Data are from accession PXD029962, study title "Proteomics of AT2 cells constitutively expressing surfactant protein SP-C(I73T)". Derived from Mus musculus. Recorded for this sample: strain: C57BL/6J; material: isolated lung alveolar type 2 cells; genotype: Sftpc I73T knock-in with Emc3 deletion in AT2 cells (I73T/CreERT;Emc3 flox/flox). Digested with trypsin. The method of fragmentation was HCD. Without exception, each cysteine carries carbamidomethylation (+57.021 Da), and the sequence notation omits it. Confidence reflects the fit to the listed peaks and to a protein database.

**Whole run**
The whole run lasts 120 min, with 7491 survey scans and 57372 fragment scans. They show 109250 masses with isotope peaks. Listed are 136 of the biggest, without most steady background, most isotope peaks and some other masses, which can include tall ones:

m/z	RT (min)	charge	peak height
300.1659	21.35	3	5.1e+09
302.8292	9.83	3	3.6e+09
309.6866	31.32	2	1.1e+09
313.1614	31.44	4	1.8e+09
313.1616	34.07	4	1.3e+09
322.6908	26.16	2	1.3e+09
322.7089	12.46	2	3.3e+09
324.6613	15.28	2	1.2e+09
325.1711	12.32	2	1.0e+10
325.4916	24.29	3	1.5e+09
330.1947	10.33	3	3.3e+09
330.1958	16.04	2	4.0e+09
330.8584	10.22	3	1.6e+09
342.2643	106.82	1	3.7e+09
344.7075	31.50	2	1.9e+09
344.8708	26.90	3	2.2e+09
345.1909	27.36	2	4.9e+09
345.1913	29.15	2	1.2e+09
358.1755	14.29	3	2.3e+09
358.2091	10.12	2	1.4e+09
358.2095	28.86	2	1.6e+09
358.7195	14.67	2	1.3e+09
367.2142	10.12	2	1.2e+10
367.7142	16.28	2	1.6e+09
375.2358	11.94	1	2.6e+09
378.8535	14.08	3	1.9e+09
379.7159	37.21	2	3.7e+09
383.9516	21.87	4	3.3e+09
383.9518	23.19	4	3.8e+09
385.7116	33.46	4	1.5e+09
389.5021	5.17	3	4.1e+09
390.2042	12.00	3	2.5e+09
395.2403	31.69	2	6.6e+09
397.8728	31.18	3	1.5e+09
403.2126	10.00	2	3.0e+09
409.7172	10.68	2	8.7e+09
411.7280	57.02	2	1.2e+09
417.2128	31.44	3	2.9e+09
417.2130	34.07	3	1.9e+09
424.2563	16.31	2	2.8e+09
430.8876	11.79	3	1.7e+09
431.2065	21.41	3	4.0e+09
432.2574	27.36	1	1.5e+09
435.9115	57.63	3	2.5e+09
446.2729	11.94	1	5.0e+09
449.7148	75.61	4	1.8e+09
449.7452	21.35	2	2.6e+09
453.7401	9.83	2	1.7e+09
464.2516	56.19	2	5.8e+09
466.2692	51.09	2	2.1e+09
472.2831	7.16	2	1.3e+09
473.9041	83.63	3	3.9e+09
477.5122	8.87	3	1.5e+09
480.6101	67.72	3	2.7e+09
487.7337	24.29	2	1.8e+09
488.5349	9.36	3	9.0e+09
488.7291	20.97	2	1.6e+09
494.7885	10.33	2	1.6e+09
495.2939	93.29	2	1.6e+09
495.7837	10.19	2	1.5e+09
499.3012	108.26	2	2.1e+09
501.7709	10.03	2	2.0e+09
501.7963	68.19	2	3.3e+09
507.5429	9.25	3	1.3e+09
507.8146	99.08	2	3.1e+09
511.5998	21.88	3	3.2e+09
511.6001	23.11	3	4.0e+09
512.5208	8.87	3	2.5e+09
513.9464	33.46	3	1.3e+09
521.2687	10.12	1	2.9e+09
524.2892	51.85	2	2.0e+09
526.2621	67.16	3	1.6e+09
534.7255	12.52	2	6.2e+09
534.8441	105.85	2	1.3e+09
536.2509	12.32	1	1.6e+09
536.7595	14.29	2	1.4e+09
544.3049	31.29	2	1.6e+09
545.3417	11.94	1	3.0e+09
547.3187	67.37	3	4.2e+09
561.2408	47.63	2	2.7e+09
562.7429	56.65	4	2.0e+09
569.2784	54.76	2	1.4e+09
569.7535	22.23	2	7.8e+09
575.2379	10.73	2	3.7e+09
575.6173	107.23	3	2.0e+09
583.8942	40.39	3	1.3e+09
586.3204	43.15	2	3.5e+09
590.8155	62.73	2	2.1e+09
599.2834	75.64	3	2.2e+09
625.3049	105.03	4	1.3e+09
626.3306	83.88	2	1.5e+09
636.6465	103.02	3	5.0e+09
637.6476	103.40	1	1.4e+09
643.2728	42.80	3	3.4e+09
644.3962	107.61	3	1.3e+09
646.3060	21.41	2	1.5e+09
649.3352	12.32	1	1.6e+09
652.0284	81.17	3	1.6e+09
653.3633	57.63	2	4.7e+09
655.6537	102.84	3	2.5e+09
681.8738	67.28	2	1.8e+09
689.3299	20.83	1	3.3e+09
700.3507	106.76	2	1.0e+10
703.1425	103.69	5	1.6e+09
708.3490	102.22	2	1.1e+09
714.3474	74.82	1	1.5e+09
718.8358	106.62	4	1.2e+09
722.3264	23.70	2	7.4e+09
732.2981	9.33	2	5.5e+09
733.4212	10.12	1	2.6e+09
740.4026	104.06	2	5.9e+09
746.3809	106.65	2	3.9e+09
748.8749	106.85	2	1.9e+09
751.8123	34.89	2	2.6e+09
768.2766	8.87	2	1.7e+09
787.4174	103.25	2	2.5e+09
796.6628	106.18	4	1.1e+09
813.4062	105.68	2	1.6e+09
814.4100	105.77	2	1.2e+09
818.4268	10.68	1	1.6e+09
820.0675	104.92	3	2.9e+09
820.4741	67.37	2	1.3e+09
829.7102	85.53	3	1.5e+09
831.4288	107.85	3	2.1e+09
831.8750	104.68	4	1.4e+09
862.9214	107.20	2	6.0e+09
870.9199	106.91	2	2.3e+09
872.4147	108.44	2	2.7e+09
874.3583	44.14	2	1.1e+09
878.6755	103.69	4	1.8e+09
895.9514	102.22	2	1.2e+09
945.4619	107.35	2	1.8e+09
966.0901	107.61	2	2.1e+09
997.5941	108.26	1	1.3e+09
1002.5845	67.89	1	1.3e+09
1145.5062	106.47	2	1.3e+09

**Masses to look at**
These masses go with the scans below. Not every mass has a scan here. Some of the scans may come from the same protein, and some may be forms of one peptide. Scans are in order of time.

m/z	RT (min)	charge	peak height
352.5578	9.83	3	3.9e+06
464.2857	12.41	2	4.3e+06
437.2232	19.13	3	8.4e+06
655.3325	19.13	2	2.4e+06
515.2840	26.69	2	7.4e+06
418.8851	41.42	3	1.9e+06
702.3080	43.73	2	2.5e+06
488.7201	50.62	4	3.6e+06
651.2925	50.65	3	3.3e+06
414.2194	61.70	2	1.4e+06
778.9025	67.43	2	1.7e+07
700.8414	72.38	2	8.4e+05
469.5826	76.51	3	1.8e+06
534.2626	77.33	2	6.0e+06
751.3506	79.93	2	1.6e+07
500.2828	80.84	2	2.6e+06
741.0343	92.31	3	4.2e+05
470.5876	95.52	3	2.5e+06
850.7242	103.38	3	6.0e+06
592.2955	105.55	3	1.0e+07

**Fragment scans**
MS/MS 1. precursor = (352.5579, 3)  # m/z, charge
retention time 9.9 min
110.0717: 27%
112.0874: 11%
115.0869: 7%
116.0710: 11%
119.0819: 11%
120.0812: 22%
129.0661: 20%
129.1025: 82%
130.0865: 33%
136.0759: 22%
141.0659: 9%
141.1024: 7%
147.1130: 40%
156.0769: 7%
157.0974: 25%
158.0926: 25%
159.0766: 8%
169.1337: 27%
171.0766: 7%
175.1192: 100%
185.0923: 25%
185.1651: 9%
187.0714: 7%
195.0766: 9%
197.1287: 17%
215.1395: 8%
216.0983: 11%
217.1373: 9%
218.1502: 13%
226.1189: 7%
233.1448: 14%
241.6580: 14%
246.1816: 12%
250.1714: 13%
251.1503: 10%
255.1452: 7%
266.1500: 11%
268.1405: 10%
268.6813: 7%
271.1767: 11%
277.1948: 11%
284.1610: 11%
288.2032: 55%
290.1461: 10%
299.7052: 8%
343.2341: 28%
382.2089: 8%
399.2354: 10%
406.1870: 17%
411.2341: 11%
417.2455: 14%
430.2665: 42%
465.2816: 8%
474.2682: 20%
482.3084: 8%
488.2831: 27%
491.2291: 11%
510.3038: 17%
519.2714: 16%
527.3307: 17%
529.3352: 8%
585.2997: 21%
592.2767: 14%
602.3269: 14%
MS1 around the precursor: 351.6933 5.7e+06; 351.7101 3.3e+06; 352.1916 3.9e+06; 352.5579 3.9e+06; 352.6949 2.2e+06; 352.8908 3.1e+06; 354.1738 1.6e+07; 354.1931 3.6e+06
Putative peptide: KKGNVVSPVK
Assignment confidence: 99%
Peak assignments:
mz,ion
147.1130,y1+
246.1816,y2+
343.2341,y3+
430.2665,y4+
529.3352,y5+
129.1025,b2++
527.3307,b5+
130.0865,y1-NH3+
411.2341,b4-NH3+
510.3038,b5-NH3+
266.1500,int. VSP-H2O
284.1610,int. VSP
399.2354,int. KGNV

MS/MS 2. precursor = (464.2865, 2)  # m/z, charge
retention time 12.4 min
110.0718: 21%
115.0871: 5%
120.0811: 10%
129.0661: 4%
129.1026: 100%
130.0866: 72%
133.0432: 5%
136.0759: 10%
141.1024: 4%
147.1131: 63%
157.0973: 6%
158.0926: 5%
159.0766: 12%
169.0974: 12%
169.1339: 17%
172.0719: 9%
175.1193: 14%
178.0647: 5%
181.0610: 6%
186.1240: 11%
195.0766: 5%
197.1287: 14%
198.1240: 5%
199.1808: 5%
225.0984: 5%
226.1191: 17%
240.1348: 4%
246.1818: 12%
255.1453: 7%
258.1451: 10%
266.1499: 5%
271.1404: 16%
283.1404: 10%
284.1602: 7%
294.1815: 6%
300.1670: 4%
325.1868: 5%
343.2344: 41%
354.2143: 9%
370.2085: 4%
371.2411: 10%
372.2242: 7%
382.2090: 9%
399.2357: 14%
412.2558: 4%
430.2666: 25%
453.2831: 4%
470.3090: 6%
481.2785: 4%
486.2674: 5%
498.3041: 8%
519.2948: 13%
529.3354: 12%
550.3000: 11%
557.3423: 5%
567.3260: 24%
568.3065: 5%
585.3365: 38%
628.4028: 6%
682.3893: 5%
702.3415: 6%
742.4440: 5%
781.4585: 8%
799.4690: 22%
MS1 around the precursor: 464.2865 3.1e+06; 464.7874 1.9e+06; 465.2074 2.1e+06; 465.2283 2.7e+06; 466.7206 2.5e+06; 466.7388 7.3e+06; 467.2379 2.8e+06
Compared with scan 1, the neutral mass is about 128.09 Da lighter. Recurring here: scan 1's y1+, y2+, y3+, y4+ and y5+. Shifted by that mass: that scan's b5+ to 399.2357 (b4+ here).
Putative peptide: KGNVVSPVK
Assignment confidence: 99%
Peak assignments:
mz,ion
147.1131,y1+
246.1818,y2+
343.2344,y3+
430.2666,y4+
529.3354,y5+
628.4028,y6+
742.4440,y7+
799.4690,y8+
186.1240,b2+
300.1670,b3+
399.2357,b4+
498.3041,b5+
585.3365,b6+
682.3893,b7+
781.4585,b8+
129.1026,y1-H2O+
130.0866,y1-NH3+
412.2558,y4-H2O+
169.0974,b2-NH3+
283.1404,b3-NH3+
382.2090,b4-NH3+
481.2785,b5-NH3+
567.3260,b6-H2O+
568.3065,b6-NH3+
371.2411,a4+
470.3090,a5+
557.3423,a6+
169.1339,int. PV-CO
172.0719,int. GN
197.1287,int. PV
266.1499,int. VSP-H2O
271.1404,int. GNV
284.1602,int. VSP
370.2085,int. GNVV

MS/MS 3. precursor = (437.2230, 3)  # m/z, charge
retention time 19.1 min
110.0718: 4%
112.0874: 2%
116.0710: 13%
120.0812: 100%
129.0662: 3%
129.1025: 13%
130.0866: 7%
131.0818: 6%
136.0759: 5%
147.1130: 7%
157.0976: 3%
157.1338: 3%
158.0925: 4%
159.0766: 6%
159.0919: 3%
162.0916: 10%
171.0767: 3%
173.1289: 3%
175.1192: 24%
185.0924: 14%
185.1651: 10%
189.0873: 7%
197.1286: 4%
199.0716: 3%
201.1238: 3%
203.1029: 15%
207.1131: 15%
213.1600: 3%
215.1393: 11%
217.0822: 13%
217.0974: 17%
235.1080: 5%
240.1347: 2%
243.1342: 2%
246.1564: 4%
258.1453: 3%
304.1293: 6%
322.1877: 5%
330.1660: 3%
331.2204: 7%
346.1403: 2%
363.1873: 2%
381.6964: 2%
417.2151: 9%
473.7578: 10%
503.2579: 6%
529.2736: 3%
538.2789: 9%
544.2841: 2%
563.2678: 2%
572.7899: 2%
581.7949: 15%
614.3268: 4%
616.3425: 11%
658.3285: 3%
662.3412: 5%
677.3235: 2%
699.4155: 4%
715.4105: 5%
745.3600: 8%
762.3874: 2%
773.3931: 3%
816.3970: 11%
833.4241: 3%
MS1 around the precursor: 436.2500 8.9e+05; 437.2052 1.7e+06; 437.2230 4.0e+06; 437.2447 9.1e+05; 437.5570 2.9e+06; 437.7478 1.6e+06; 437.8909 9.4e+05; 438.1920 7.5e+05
Putative peptide: FSEIASNTERR
Assignment confidence: 99%
Peak assignments:
mz,ion
175.1192,y1+
331.2204,y2+
762.3874,y6+
381.6964,y6++
833.4241,y7+
417.2151,y7++
473.7578,y8++
538.2789,y9++
581.7949,y10++
235.1080,b2+
158.0925,y1-NH3+
544.2841,y4-NH3+
658.3285,y5-NH3+
745.3600,y6-NH3+
816.3970,y7-NH3+
529.2736,y9-H2O++
572.7899,y10-H2O++
217.0974,b2-H2O+
346.1403,b3-H2O+
207.1131,a2+
189.0873,int. SE-CO
199.0716,int. SE-H2O
215.1393,int. EI-CO
217.0822,int. SE
243.1342,int. EI
330.1660,int. SEI
112.0874,imm(R-NH3)
120.0812,imm(F)
Likely co-fragmented peptide: SAVLQEAR, 2+, precursor 437.24. Ions: b2+ 159.0766, y2+ 246.1564, b3+ 258.1453, y4+ 503.2579, y5+ 616.3425, y6+ 715.4105

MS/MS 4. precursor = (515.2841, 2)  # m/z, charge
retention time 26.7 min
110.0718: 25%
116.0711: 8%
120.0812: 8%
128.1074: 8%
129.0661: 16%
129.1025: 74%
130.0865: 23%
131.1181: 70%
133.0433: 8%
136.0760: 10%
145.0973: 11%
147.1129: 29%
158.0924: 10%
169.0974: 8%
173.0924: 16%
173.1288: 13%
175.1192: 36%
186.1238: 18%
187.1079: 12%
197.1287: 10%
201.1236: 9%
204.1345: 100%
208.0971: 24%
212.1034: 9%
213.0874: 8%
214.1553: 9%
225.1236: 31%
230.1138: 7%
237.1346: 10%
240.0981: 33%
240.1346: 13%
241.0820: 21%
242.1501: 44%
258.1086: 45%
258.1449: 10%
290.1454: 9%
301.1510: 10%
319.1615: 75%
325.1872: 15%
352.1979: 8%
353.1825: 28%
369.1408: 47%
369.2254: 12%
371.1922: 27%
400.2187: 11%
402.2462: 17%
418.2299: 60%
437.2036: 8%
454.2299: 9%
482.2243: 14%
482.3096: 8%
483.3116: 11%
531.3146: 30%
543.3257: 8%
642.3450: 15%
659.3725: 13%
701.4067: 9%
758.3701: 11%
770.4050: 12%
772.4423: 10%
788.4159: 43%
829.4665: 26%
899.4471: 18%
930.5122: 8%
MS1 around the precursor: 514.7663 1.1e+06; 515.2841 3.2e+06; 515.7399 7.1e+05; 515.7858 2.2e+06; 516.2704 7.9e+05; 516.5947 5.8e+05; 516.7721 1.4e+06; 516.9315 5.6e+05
Putative peptide: LQEQIVDGK
Assignment confidence: 99%
Peak assignments:
mz,ion
147.1129,y1+
204.1345,y2+
319.1615,y3+
418.2299,y4+
531.3146,y5+
659.3725,y6+
788.4159,y7+
242.1501,b2+
371.1922,b3+
129.1025,y1-H2O+
130.0865,y1-NH3+
186.1238,y2-H2O+
187.1079,y2-NH3+
301.1510,y3-H2O+
400.2187,y4-H2O+
642.3450,y6-NH3+
770.4050,y7-H2O+
899.4471,y8-NH3+
225.1236,b2-NH3+
353.1825,b3-H2O+
482.2243,b4-NH3+
214.1553,a2+
230.1138,int. QE-CO
240.0981,int. QE-H2O
258.1086,int. QE

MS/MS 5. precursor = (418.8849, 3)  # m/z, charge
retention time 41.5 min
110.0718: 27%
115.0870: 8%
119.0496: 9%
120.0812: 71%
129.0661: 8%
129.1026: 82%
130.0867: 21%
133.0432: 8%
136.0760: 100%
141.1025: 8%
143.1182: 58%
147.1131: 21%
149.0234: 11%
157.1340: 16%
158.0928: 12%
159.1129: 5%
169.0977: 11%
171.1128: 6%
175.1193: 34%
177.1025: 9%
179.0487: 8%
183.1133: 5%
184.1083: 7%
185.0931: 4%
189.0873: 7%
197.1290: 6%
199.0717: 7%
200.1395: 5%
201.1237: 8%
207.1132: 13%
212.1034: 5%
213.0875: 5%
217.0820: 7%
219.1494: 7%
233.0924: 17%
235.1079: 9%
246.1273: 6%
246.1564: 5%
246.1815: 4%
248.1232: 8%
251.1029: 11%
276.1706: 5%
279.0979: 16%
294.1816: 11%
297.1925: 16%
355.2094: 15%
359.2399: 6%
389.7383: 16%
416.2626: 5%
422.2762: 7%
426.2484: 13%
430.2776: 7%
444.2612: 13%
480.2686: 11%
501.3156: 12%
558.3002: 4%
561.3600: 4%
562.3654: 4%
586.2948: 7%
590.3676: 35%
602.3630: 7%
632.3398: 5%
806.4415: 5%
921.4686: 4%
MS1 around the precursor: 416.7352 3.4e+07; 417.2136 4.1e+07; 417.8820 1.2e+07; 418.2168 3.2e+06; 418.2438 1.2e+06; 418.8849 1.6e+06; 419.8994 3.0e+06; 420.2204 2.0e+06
Putative peptide: AVYDTDPAKFK
Assignment confidence: 99%
Peak assignments:
mz,ion
147.1131,y1+
294.1816,y2+
422.2762,y3+
590.3676,y5+
806.4415,y7+
921.4686,y8+
171.1128,b2+
129.1026,y1-H2O+
130.0867,y1-NH3+
276.1706,y2-H2O+
143.1182,a2+
297.1925,int. PAK
444.2612,int. PAKF
120.0812,imm(F)
136.0760,imm(Y)

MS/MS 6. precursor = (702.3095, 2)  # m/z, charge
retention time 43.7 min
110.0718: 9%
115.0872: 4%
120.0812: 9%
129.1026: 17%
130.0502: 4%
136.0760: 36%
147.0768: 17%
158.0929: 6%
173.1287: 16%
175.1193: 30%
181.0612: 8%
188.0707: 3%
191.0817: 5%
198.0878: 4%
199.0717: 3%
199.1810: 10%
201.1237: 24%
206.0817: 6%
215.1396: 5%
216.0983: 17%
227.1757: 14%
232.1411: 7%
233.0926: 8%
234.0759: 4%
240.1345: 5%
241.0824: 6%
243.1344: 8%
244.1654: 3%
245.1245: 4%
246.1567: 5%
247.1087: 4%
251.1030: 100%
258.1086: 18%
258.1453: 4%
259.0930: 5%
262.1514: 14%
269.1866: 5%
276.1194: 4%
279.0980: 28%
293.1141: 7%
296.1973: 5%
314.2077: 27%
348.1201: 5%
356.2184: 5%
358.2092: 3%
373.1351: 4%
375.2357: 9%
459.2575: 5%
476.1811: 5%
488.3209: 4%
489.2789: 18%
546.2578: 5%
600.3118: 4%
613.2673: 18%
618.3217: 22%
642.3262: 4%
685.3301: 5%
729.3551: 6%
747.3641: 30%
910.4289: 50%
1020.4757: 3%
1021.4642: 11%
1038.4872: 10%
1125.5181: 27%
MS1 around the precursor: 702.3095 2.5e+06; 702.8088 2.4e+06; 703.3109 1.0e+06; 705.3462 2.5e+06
Putative peptide: DYSQYEENISR
Assignment confidence: 99%
Peak assignments:
mz,ion
175.1193,y1+
262.1514,y2+
375.2357,y3+
489.2789,y4+
618.3217,y5+
747.3641,y6+
910.4289,y7+
1038.4872,y8+
1125.5181,y9+
279.0980,b2+
158.0929,y1-NH3+
245.1245,y2-NH3+
358.2092,y3-NH3+
600.3118,y5-H2O+
729.3551,y6-H2O+
1020.4757,y8-H2O+
1021.4642,y8-NH3+
348.1201,b3-H2O+
476.1811,b4-H2O+
251.1030,a2+
173.1287,int. IS-CO
198.0878,int. SQ-H2O
201.1237,int. IS
216.0983,int. SQ
241.0824,int. EE-H2O
259.0930,int. EE
293.1141,int. YE
373.1351,int. EEN
136.0760,imm(Y)

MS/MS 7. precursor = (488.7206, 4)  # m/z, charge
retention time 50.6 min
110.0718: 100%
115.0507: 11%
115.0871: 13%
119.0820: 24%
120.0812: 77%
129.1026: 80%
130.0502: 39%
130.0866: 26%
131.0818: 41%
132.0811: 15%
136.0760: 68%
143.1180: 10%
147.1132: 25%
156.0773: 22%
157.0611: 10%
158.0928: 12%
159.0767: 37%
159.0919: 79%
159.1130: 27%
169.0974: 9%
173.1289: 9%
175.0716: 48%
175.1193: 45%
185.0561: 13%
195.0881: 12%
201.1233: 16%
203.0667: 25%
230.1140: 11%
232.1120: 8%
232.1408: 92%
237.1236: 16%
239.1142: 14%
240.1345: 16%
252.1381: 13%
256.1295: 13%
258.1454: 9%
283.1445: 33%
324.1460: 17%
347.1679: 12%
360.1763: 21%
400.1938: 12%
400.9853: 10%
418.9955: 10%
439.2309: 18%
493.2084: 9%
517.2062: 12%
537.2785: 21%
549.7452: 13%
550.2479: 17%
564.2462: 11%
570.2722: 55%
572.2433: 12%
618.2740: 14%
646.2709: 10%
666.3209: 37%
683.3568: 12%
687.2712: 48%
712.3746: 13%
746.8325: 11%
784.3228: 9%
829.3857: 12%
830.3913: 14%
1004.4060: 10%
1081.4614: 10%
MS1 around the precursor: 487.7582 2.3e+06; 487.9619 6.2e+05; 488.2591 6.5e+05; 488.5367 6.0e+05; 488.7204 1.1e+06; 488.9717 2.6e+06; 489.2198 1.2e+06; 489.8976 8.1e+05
Putative peptide: DSVSAAWHTYDTDRDGR
Assignment confidence: 99%
Peak assignments:
mz,ion
175.1193,y1+
232.1408,y2+
347.1679,y3+
252.1381,y4++
360.1763,y6++
549.7452,y9++
618.2740,y10++
746.8325,y12++
203.0667,b2+
158.0928,y1-NH3+
1081.4614,y9-NH3+
185.0561,b2-H2O+
175.0716,a2+
230.1140,int. SAA
240.1345,int. VSA-H2O
258.1454,int. VSA
517.2062,int. HTYD
110.0718,imm(H)
136.0760,imm(Y)
159.0919,imm(W)

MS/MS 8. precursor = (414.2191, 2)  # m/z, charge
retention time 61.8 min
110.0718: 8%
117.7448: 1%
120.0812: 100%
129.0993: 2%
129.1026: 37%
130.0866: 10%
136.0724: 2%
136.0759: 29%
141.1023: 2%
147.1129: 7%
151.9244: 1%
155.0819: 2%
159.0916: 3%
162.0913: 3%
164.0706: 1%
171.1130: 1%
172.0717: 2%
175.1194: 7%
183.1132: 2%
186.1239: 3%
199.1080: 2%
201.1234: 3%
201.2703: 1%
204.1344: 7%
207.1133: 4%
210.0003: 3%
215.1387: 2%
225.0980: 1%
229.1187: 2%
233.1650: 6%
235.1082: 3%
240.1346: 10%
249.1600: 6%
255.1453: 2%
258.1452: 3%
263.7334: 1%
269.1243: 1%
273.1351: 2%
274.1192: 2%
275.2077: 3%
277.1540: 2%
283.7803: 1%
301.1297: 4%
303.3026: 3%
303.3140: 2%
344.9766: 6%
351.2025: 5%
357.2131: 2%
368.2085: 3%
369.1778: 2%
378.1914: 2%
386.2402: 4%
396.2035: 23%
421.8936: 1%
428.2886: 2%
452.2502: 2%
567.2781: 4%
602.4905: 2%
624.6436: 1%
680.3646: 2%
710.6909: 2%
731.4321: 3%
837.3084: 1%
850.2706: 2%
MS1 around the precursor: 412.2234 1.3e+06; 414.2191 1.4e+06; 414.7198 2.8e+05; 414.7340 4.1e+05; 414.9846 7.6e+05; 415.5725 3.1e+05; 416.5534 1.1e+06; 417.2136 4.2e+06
Putative peptide: FLDTFGK
Assignment confidence: 99%
Peak assignments:
mz,ion
147.1129,y1+
204.1344,y2+
351.2025,y3+
452.2502,y4+
567.2781,y5+
680.3646,y6+
129.1026,y1-H2O+
130.0866,y1-NH3+
186.1239,y2-H2O+
233.1650,a2+
120.0812,imm(F)

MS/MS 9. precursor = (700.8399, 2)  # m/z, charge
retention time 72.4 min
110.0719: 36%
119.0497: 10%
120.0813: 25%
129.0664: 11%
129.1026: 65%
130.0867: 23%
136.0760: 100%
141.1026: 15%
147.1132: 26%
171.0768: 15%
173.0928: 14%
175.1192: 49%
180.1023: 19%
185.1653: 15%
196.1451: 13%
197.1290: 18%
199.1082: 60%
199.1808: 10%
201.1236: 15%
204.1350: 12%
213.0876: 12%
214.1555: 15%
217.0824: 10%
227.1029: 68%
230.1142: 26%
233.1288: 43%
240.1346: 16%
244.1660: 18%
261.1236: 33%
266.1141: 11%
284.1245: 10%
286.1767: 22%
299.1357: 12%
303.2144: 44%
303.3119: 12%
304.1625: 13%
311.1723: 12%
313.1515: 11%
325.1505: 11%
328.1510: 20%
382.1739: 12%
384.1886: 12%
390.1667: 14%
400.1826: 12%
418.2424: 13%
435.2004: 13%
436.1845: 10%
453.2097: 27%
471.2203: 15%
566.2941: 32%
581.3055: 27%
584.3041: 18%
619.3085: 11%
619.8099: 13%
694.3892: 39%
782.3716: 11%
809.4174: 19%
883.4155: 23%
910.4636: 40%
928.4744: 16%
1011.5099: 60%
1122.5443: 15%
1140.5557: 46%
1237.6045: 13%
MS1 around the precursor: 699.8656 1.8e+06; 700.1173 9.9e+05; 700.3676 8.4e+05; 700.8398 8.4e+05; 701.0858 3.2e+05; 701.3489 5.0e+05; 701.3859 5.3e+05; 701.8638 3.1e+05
Putative peptide: YPETTDIYDRK
Assignment confidence: 99%
Peak assignments:
mz,ion
147.1132,y1+
303.2144,y2+
418.2424,y3+
581.3055,y4+
694.3892,y5+
809.4174,y6+
910.4636,y7+
1011.5099,y8+
1140.5557,y9+
1237.6045,y10+
619.3085,y10++
261.1236,b2+
390.1667,b3+
129.1026,y1-H2O+
130.0867,y1-NH3+
1122.5443,y9-H2O+
233.1288,a2+
328.1510,int. PET
435.2004,int. YDR
136.0760,imm(Y)
619.8099,y10++ 13C

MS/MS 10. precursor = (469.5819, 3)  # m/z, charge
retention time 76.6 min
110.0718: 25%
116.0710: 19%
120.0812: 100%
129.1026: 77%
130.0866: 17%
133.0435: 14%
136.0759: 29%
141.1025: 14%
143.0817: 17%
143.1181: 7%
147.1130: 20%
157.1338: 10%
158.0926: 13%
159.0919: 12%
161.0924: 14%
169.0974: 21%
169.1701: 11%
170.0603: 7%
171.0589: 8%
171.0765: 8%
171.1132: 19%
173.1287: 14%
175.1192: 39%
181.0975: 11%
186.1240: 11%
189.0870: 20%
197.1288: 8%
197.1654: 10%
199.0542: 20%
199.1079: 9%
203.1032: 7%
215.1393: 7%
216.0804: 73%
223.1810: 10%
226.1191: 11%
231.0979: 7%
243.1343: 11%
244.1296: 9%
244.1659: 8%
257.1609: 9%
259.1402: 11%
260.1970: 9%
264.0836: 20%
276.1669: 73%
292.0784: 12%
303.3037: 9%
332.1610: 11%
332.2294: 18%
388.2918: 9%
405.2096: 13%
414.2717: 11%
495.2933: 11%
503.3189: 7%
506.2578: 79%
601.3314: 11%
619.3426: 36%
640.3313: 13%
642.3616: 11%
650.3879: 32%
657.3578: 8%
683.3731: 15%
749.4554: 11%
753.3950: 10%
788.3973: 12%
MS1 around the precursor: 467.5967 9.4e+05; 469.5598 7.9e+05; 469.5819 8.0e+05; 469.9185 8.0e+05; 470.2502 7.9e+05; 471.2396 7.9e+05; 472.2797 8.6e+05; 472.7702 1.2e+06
Putative peptide: KTALENMLTETR
Assignment confidence: 99%
Peak assignments:
mz,ion
175.1192,y1+
276.1669,y2+
405.2096,y3+
506.2578,y4+
619.3426,y5+
414.2717,b4+
657.3578,b6+
788.3973,b7+
158.0926,y1-NH3+
259.1402,y2-NH3+
601.3314,y5-H2O+
640.3313,b6-NH3+

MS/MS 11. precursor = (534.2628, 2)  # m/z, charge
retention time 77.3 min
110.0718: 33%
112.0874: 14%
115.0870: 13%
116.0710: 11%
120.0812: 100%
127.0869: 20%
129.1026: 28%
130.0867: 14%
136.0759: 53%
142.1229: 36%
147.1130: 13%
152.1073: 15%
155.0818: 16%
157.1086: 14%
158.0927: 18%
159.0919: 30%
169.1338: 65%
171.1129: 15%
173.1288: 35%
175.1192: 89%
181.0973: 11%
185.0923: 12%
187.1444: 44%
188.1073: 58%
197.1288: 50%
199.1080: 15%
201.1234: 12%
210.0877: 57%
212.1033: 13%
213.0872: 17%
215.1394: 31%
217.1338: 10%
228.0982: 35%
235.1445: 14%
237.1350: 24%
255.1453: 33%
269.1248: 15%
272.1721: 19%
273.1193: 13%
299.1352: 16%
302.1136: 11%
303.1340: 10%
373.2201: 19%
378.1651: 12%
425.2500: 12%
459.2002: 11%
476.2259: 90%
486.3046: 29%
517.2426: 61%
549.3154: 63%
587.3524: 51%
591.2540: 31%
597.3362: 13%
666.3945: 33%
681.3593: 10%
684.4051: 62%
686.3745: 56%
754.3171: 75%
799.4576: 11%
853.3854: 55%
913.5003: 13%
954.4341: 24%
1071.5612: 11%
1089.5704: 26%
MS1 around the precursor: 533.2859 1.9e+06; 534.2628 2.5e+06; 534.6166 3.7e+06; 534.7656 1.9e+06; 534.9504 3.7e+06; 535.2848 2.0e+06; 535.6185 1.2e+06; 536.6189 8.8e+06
Putative peptide: LTVYDWDR
Assignment confidence: 99%
Peak assignments:
mz,ion
175.1192,y1+
476.2259,y3+
591.2540,y4+
754.3171,y5+
853.3854,y6+
954.4341,y7+
215.1394,b2+
157.1086,y1-H2O+
158.0927,y1-NH3+
273.1193,y2-NH3+
459.2002,y3-NH3+
197.1288,b2-H2O+
187.1444,a2+
378.1651,int. VYD
112.0874,imm(R-NH3)
136.0759,imm(Y)
159.0919,imm(W)

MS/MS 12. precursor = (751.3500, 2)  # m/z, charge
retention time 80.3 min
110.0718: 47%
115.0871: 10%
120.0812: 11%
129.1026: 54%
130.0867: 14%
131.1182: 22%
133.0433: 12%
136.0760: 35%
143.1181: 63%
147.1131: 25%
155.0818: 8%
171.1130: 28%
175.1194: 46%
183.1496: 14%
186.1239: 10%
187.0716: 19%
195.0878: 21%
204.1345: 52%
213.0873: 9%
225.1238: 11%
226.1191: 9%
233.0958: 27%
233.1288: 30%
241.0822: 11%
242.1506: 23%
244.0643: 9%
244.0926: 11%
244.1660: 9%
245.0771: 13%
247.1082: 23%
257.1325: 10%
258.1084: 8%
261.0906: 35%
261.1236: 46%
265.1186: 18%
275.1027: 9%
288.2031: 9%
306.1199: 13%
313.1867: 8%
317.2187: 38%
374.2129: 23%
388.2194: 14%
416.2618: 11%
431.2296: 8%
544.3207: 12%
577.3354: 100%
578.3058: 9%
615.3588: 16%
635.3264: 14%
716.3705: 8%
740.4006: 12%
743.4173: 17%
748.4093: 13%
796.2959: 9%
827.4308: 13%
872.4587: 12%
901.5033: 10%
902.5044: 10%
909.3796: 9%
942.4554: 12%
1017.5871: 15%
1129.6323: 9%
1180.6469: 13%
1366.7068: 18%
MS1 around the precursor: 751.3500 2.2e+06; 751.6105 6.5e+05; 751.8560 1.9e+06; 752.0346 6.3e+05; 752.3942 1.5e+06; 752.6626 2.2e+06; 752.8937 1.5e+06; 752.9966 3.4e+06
Putative peptide: GIMEEDSYPYIGK
Assignment confidence: 99%
Peak assignments:
mz,ion
147.1131,y1+
204.1345,y2+
317.2187,y3+
577.3354,y5+
740.4006,y6+
827.4308,y7+
942.4554,y8+
171.1130,b2+
129.1026,y1-H2O+
130.0867,y1-NH3+
186.1239,y2-H2O+
143.1181,a2+
431.2296,int. PYIG
136.0760,imm(Y)

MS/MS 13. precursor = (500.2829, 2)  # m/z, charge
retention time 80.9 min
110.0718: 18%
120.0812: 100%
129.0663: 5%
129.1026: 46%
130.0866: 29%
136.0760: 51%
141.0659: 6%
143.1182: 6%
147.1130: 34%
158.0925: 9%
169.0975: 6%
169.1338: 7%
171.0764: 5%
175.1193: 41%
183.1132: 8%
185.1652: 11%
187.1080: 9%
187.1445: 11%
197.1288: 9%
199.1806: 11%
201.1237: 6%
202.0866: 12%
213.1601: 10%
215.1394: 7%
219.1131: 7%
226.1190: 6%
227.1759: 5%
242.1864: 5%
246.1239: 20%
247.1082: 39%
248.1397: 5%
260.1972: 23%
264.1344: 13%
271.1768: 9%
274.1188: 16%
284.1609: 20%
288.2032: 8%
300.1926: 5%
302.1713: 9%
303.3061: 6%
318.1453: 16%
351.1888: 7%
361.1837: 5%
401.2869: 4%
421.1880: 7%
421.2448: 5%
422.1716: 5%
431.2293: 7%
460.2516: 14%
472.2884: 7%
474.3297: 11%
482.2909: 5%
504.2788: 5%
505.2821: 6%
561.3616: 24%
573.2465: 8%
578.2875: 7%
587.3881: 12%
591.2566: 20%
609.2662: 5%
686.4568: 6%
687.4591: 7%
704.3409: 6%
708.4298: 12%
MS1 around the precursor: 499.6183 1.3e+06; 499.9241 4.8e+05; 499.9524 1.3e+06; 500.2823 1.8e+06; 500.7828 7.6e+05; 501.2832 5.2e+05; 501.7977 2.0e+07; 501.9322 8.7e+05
Putative peptide: QYFSTLIK
Assignment confidence: 99%
Peak assignments:
mz,ion
147.1130,y1+
260.1972,y2+
474.3297,y4+
561.3616,y5+
708.4298,y6+
129.1026,y1-H2O+
130.0866,y1-NH3+
242.1864,y2-H2O+
274.1188,b2-H2O+
421.1880,b3-H2O+
422.1716,b3-NH3+
609.2662,b5-H2O+
264.1344,a2+
284.1609,int. STL-H2O
302.1713,int. STL
120.0812,imm(F)
136.0760,imm(Y)

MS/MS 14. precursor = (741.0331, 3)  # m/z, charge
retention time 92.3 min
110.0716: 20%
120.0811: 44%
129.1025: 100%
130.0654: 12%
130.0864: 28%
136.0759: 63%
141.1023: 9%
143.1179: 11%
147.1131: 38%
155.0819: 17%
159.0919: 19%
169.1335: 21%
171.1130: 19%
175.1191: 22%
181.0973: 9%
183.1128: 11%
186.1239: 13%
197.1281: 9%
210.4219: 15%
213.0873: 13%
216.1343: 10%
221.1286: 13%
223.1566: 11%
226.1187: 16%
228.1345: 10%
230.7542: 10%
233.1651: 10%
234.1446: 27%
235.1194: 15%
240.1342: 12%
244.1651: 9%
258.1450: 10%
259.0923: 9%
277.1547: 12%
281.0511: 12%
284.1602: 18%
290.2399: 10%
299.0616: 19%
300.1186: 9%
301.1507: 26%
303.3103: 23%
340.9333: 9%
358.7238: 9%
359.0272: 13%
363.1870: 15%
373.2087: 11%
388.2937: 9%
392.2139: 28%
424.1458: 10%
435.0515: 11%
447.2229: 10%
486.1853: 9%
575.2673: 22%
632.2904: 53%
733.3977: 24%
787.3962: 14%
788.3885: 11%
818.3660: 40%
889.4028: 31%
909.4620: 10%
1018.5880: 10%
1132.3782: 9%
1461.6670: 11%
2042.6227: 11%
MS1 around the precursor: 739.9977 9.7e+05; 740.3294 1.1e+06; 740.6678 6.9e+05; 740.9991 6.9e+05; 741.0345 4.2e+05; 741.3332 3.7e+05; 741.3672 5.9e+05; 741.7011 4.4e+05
Putative peptide: STLAQQGTPVYSVAWGPDSEK
Assignment confidence: 90%
Peak assignments:
mz,ion
147.1131,y1+
363.1870,y3+
575.2673,y5+
632.2904,y6+
818.3660,y7+
889.4028,y8+
373.2087,b4+
787.3962,b8+
129.1025,y1-H2O+
130.0864,y1-NH3+
258.1450,y2-H2O+
284.1602,b3-H2O+
300.1186,int. PDS
447.2229,int. PVYS
136.0759,imm(Y)
159.0919,imm(W)

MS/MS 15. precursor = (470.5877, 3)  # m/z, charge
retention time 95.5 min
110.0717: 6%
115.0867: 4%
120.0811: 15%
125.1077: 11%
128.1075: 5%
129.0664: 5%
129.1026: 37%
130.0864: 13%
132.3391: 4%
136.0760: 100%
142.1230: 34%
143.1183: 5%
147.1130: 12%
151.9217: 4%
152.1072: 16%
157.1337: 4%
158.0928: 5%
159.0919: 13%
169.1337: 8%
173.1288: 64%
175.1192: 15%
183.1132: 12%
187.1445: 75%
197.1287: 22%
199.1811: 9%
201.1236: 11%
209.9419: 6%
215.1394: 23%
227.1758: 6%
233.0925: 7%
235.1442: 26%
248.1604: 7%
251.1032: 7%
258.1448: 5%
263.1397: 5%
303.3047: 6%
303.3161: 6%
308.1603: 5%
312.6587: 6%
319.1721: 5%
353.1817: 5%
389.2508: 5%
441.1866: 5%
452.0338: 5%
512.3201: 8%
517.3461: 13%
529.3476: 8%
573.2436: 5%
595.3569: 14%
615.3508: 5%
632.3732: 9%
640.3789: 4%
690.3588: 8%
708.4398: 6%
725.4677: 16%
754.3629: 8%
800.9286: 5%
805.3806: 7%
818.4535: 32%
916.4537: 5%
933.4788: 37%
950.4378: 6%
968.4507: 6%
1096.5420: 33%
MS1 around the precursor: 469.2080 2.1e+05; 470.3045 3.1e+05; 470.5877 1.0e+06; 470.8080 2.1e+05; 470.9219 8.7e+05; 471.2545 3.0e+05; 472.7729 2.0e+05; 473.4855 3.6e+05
Compared with scan 11, the neutral mass is about 342.23 Da heavier. The peaks in common include scan 11's b2+. Shifted by that mass: scan 11's y1+ to 517.3461 (y4+ here), y3+ to 818.4535 (y6+ here), y4+ to 933.4788 (y7+ here), y5+ to 1096.5420 (y8+ here).
Putative peptide: LTVYDWDRLTK
Assignment confidence: 99%
Peak assignments:
mz,ion
147.1130,y1+
248.1604,y2+
517.3461,y4+
632.3732,y5+
818.4535,y6+
933.4788,y7+
1096.5420,y8+
215.1394,b2+
129.1026,y1-H2O+
130.0864,y1-NH3+
615.3508,y5-NH3+
916.4537,y7-NH3+
197.1287,b2-H2O+
187.1445,a2+
173.1288,int. TV-CO
183.1132,int. TV-H2O
201.1236,int. TV
235.1442,int. VY-CO
263.1397,int. VY
573.2436,int. DWDR
136.0760,imm(Y)
159.0919,imm(W)

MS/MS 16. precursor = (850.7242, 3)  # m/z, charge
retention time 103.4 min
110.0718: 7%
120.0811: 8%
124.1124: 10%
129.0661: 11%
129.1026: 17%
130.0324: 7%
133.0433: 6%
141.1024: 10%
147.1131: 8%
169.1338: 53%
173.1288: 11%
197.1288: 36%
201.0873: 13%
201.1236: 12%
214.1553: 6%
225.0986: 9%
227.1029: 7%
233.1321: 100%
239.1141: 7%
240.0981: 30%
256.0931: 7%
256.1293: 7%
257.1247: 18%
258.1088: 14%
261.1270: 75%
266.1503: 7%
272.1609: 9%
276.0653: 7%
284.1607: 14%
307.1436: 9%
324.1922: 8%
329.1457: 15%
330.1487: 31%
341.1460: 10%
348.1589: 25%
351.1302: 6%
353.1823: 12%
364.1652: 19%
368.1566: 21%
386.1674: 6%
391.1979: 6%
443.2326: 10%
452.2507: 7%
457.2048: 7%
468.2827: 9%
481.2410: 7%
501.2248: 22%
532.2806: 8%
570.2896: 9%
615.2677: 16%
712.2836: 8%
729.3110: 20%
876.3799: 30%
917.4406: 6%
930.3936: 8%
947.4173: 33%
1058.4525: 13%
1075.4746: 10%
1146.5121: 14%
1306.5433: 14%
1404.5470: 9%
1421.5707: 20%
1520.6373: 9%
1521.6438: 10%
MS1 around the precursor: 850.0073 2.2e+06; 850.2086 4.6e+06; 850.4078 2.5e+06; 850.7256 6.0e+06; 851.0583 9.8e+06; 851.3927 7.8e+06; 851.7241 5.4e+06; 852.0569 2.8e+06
Putative peptide: M[+15.9949]LSLAEQQLVDCAQAFNNHGCK
Assignment confidence: 99%
Peak assignments:
mz,ion
147.1131,y1+
307.1436,y2+
364.1652,y3+
501.2248,y4+
615.2677,y5+
729.3110,y6+
876.3799,y7+
947.4173,y8+
1075.4746,y9+
1146.5121,y10+
1306.5433,y11+
1421.5707,y12+
1520.6373,y13+
261.1270,b2+
348.1589,b3+
532.2806,b5+
917.4406,b8+
129.1026,y1-H2O+
712.2836,y6-NH3+
930.3936,y8-NH3+
1058.4525,y9-NH3+
1404.5470,y12-NH3+
197.1288,b2-CH4SO+
284.1607,b3-CH4SO+
330.1487,b3-H2O+
443.2326,b4-H2O+
468.2827,b5-CH4SO+
233.1321,a2+
173.1288,int. LS-CO
201.0873,int. AE
201.1236,int. LS
240.0981,int. EQ-H2O
257.1247,int. QQ
258.1088,int. EQ
272.1609,int. SLA
276.0653,int. DC
329.1457,int. AEQ
368.1566,int. EQQ-H2O
386.1674,int. EQQ
457.2048,int. AEQQ
110.0718,imm(H)
120.0811,imm(F)
133.0433,imm(C(cam))
1521.6438,y13+ 13C

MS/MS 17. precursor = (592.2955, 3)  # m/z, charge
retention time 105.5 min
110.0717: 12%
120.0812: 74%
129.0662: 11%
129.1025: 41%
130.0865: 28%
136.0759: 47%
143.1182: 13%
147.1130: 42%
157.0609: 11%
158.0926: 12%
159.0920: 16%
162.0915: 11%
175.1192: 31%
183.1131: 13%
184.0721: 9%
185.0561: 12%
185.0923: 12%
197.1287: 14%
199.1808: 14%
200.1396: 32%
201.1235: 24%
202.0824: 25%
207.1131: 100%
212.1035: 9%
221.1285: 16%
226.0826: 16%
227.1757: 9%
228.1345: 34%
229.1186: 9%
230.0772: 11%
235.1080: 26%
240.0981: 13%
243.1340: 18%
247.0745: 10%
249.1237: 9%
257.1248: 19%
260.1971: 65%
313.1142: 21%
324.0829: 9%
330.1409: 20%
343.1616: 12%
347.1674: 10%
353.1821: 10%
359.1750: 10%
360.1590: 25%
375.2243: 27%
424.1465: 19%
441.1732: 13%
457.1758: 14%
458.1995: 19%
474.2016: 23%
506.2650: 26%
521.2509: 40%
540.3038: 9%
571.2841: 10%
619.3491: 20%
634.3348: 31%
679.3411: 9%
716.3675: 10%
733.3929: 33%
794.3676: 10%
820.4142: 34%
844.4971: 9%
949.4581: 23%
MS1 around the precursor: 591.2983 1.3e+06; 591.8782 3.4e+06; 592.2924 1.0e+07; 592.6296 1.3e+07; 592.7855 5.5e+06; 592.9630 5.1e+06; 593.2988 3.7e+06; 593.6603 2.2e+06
Putative peptide: SNQQLENDLNLMDIK
Assignment confidence: 99%
Peak assignments:
mz,ion
147.1130,y1+
260.1971,y2+
375.2243,y3+
506.2650,y4+
619.3491,y5+
733.3929,y6+
202.0824,b2+
330.1409,b3+
458.1995,b4+
571.2841,b5+
129.1025,y1-H2O+
130.0865,y1-NH3+
716.3675,y6-NH3+
184.0721,b2-H2O+
185.0561,b2-NH3+
313.1142,b3-NH3+
441.1732,b4-NH3+
343.1616,int. NDL
359.1750,int. NLM
360.1590,int. LMD
474.2016,int. NLMD

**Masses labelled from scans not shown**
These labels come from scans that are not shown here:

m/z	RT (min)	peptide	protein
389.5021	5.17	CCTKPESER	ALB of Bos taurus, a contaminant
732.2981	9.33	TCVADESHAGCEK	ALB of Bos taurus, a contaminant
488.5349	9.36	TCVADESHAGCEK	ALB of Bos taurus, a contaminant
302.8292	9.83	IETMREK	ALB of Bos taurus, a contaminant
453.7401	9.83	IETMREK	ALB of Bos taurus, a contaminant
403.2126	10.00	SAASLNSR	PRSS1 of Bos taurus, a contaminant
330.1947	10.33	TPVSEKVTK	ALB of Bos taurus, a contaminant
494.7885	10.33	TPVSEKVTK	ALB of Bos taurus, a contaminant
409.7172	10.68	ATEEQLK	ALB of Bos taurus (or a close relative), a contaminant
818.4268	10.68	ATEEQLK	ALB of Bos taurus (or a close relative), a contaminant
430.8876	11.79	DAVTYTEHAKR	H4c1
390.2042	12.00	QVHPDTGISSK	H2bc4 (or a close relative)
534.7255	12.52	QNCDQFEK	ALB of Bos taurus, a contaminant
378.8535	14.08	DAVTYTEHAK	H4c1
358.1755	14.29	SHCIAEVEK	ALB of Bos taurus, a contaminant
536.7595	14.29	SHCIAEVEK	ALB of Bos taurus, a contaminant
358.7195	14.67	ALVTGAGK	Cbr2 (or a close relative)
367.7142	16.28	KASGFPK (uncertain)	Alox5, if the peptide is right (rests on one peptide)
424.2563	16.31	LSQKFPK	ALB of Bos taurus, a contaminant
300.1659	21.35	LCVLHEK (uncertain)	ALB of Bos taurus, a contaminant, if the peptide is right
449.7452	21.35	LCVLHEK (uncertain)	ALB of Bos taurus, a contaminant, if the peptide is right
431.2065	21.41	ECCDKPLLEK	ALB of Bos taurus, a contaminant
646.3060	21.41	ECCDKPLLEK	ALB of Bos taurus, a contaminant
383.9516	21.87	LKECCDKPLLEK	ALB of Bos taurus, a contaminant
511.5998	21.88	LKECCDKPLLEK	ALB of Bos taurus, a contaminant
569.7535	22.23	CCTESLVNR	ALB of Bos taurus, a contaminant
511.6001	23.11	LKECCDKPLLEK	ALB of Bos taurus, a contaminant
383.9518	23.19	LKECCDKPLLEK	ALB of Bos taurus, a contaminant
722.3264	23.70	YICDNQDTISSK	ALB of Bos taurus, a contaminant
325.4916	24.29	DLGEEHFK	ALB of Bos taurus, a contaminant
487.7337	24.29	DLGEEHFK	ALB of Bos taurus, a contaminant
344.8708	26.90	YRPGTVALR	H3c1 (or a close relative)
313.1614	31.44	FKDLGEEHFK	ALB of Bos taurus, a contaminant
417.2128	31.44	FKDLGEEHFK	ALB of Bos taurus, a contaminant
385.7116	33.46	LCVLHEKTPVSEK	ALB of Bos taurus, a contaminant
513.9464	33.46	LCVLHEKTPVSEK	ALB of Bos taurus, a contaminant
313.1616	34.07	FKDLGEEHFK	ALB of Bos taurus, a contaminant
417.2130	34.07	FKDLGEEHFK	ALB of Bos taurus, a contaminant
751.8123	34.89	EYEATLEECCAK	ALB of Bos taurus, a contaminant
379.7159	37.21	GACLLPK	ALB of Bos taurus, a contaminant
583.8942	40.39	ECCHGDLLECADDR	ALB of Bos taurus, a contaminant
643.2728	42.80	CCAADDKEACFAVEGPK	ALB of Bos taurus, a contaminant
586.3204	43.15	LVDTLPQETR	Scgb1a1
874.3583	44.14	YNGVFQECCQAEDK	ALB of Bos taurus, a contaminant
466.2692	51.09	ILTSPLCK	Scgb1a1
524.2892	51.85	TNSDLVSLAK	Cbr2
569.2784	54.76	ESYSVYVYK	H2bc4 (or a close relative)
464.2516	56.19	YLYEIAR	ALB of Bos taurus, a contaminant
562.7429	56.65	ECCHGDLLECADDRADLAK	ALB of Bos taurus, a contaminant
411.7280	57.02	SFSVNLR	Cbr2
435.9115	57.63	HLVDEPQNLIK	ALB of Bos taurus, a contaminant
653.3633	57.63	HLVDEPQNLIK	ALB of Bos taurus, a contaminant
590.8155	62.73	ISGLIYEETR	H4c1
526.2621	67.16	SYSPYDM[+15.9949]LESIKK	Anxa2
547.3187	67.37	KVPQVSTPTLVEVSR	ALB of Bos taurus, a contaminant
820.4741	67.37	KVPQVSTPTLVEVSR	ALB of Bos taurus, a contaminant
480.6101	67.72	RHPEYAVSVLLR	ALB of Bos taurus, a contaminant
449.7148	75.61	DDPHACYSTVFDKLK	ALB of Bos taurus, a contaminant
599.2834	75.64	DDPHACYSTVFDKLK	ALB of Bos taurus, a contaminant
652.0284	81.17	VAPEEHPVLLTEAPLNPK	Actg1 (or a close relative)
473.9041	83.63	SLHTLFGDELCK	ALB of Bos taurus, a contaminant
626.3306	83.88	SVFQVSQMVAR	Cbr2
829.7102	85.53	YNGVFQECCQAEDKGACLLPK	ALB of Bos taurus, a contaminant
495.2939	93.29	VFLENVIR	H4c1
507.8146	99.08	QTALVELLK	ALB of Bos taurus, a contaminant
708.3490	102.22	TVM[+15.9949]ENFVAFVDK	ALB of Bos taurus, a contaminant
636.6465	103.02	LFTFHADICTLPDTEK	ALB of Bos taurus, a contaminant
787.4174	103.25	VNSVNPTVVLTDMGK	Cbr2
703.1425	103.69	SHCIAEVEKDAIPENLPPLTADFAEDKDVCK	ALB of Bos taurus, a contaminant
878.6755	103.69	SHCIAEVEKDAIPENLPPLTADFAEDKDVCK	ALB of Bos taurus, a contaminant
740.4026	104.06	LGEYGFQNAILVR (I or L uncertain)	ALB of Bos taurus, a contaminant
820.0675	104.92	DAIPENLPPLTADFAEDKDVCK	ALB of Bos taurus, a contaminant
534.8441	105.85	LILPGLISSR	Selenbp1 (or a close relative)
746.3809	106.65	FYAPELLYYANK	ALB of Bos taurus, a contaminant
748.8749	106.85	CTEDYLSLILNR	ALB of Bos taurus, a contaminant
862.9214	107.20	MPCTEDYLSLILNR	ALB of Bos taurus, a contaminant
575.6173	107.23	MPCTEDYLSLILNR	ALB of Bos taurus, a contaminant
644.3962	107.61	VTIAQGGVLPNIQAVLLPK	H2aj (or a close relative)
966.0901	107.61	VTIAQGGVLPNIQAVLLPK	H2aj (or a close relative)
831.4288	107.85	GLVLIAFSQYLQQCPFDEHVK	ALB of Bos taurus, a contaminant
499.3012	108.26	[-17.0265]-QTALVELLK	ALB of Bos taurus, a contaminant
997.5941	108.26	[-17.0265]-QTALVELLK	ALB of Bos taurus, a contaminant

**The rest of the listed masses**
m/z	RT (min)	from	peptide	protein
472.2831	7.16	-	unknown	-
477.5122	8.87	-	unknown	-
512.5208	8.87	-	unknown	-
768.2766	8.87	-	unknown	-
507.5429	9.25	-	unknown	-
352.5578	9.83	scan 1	KKGNVVSPVK	Ctsh
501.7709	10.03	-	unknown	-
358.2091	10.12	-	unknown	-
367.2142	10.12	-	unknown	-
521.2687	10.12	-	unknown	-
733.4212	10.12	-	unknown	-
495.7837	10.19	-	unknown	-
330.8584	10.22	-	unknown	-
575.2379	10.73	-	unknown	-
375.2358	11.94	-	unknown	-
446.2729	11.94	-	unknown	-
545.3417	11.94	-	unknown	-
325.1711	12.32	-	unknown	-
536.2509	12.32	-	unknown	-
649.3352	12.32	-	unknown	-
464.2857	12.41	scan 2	KGNVVSPVK	Ctsh
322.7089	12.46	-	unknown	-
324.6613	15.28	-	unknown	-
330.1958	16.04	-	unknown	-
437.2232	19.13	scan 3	FSEIASNTERR	Chi3l1
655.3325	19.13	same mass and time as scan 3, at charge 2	FSEIASNTERR	Chi3l1
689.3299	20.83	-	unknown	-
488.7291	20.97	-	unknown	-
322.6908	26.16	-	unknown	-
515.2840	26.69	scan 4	LQEQIVDGK	Krt23 (or a close relative), a contaminant
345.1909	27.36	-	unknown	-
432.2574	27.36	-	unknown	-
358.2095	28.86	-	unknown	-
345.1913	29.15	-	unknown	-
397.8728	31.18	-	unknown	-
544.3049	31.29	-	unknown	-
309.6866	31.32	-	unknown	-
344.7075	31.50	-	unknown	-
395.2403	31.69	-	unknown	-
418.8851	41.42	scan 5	AVYDTDPAKFK	Gltp
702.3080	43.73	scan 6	DYSQYEENISR	Krt23 (or a close relative), a contaminant
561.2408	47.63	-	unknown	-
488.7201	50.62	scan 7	DSVSAAWHTYDTDRDGR	Rcn3
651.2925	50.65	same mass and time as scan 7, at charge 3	DSVSAAWHTYDTDRDGR	Rcn3
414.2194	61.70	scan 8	FLDTFGK	Ift80
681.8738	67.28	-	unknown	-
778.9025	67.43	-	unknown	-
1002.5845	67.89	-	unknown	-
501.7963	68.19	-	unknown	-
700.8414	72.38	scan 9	YPETTDIYDRK	Iqgap1
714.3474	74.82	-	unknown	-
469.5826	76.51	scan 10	KTALENMLTETR	Krt23 (or a close relative), a contaminant
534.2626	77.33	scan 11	LTVYDWDR	Myof
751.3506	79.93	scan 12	GIMEEDSYPYIGK	Ctsh
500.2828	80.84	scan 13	QYFSTLIK	Chi3l1
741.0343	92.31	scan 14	STLAQQGTPVYSVAWGPDSEK	Ift80
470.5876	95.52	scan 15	LTVYDWDRLTK	Myof
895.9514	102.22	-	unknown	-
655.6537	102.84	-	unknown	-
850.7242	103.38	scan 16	M[+15.9949]LSLAEQQLVDCAQAFNNHGCK	Ctsh
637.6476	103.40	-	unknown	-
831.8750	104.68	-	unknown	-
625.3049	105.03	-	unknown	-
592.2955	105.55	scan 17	SNQQLENDLNLMDIK	Iqgap1
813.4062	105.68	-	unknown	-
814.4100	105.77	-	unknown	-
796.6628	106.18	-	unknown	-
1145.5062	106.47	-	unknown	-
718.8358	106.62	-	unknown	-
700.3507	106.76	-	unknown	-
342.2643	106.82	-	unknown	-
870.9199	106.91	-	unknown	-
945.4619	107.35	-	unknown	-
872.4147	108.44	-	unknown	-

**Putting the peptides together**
- Scans 1, 2, 12 and 16: 4 peptides of Pro-cathepsin H (Ctsh, P49935). These scans cover residues 122-131, 159-180 and 196-208 of its 333 residues.
- Scans 3 and 13: 2 peptides of Chitinase-3-like protein 1 (Chi3l1, Q61362). These scans cover residues 115-125 and 157-164 of its 389 residues.
- Scans 4, 6 and 10: 3 peptides of Keratin, type I cytoskeletal 23 (Krt23, Q99PS0), a common contaminant. These scans cover residues 118-137 and 308-319 of its 422 residues.
- Scans 8 and 14: 2 peptides of Intraflagellar transport protein 80 homolog (Ift80, Q8K057). These scans cover residues 141-161 and 722-728 of its 777 residues.
- Scans 9 and 17: 2 peptides of Ras GTPase-activating-like protein IQGAP1 (Iqgap1, Q9JKF1). These scans cover residues 133-143 and 902-916 of its 1657 residues.
- Scans 11 and 15: 2 peptides of Myoferlin (Myof, Q69ZN7). These scans cover residues 440-450 of its 2048 residues.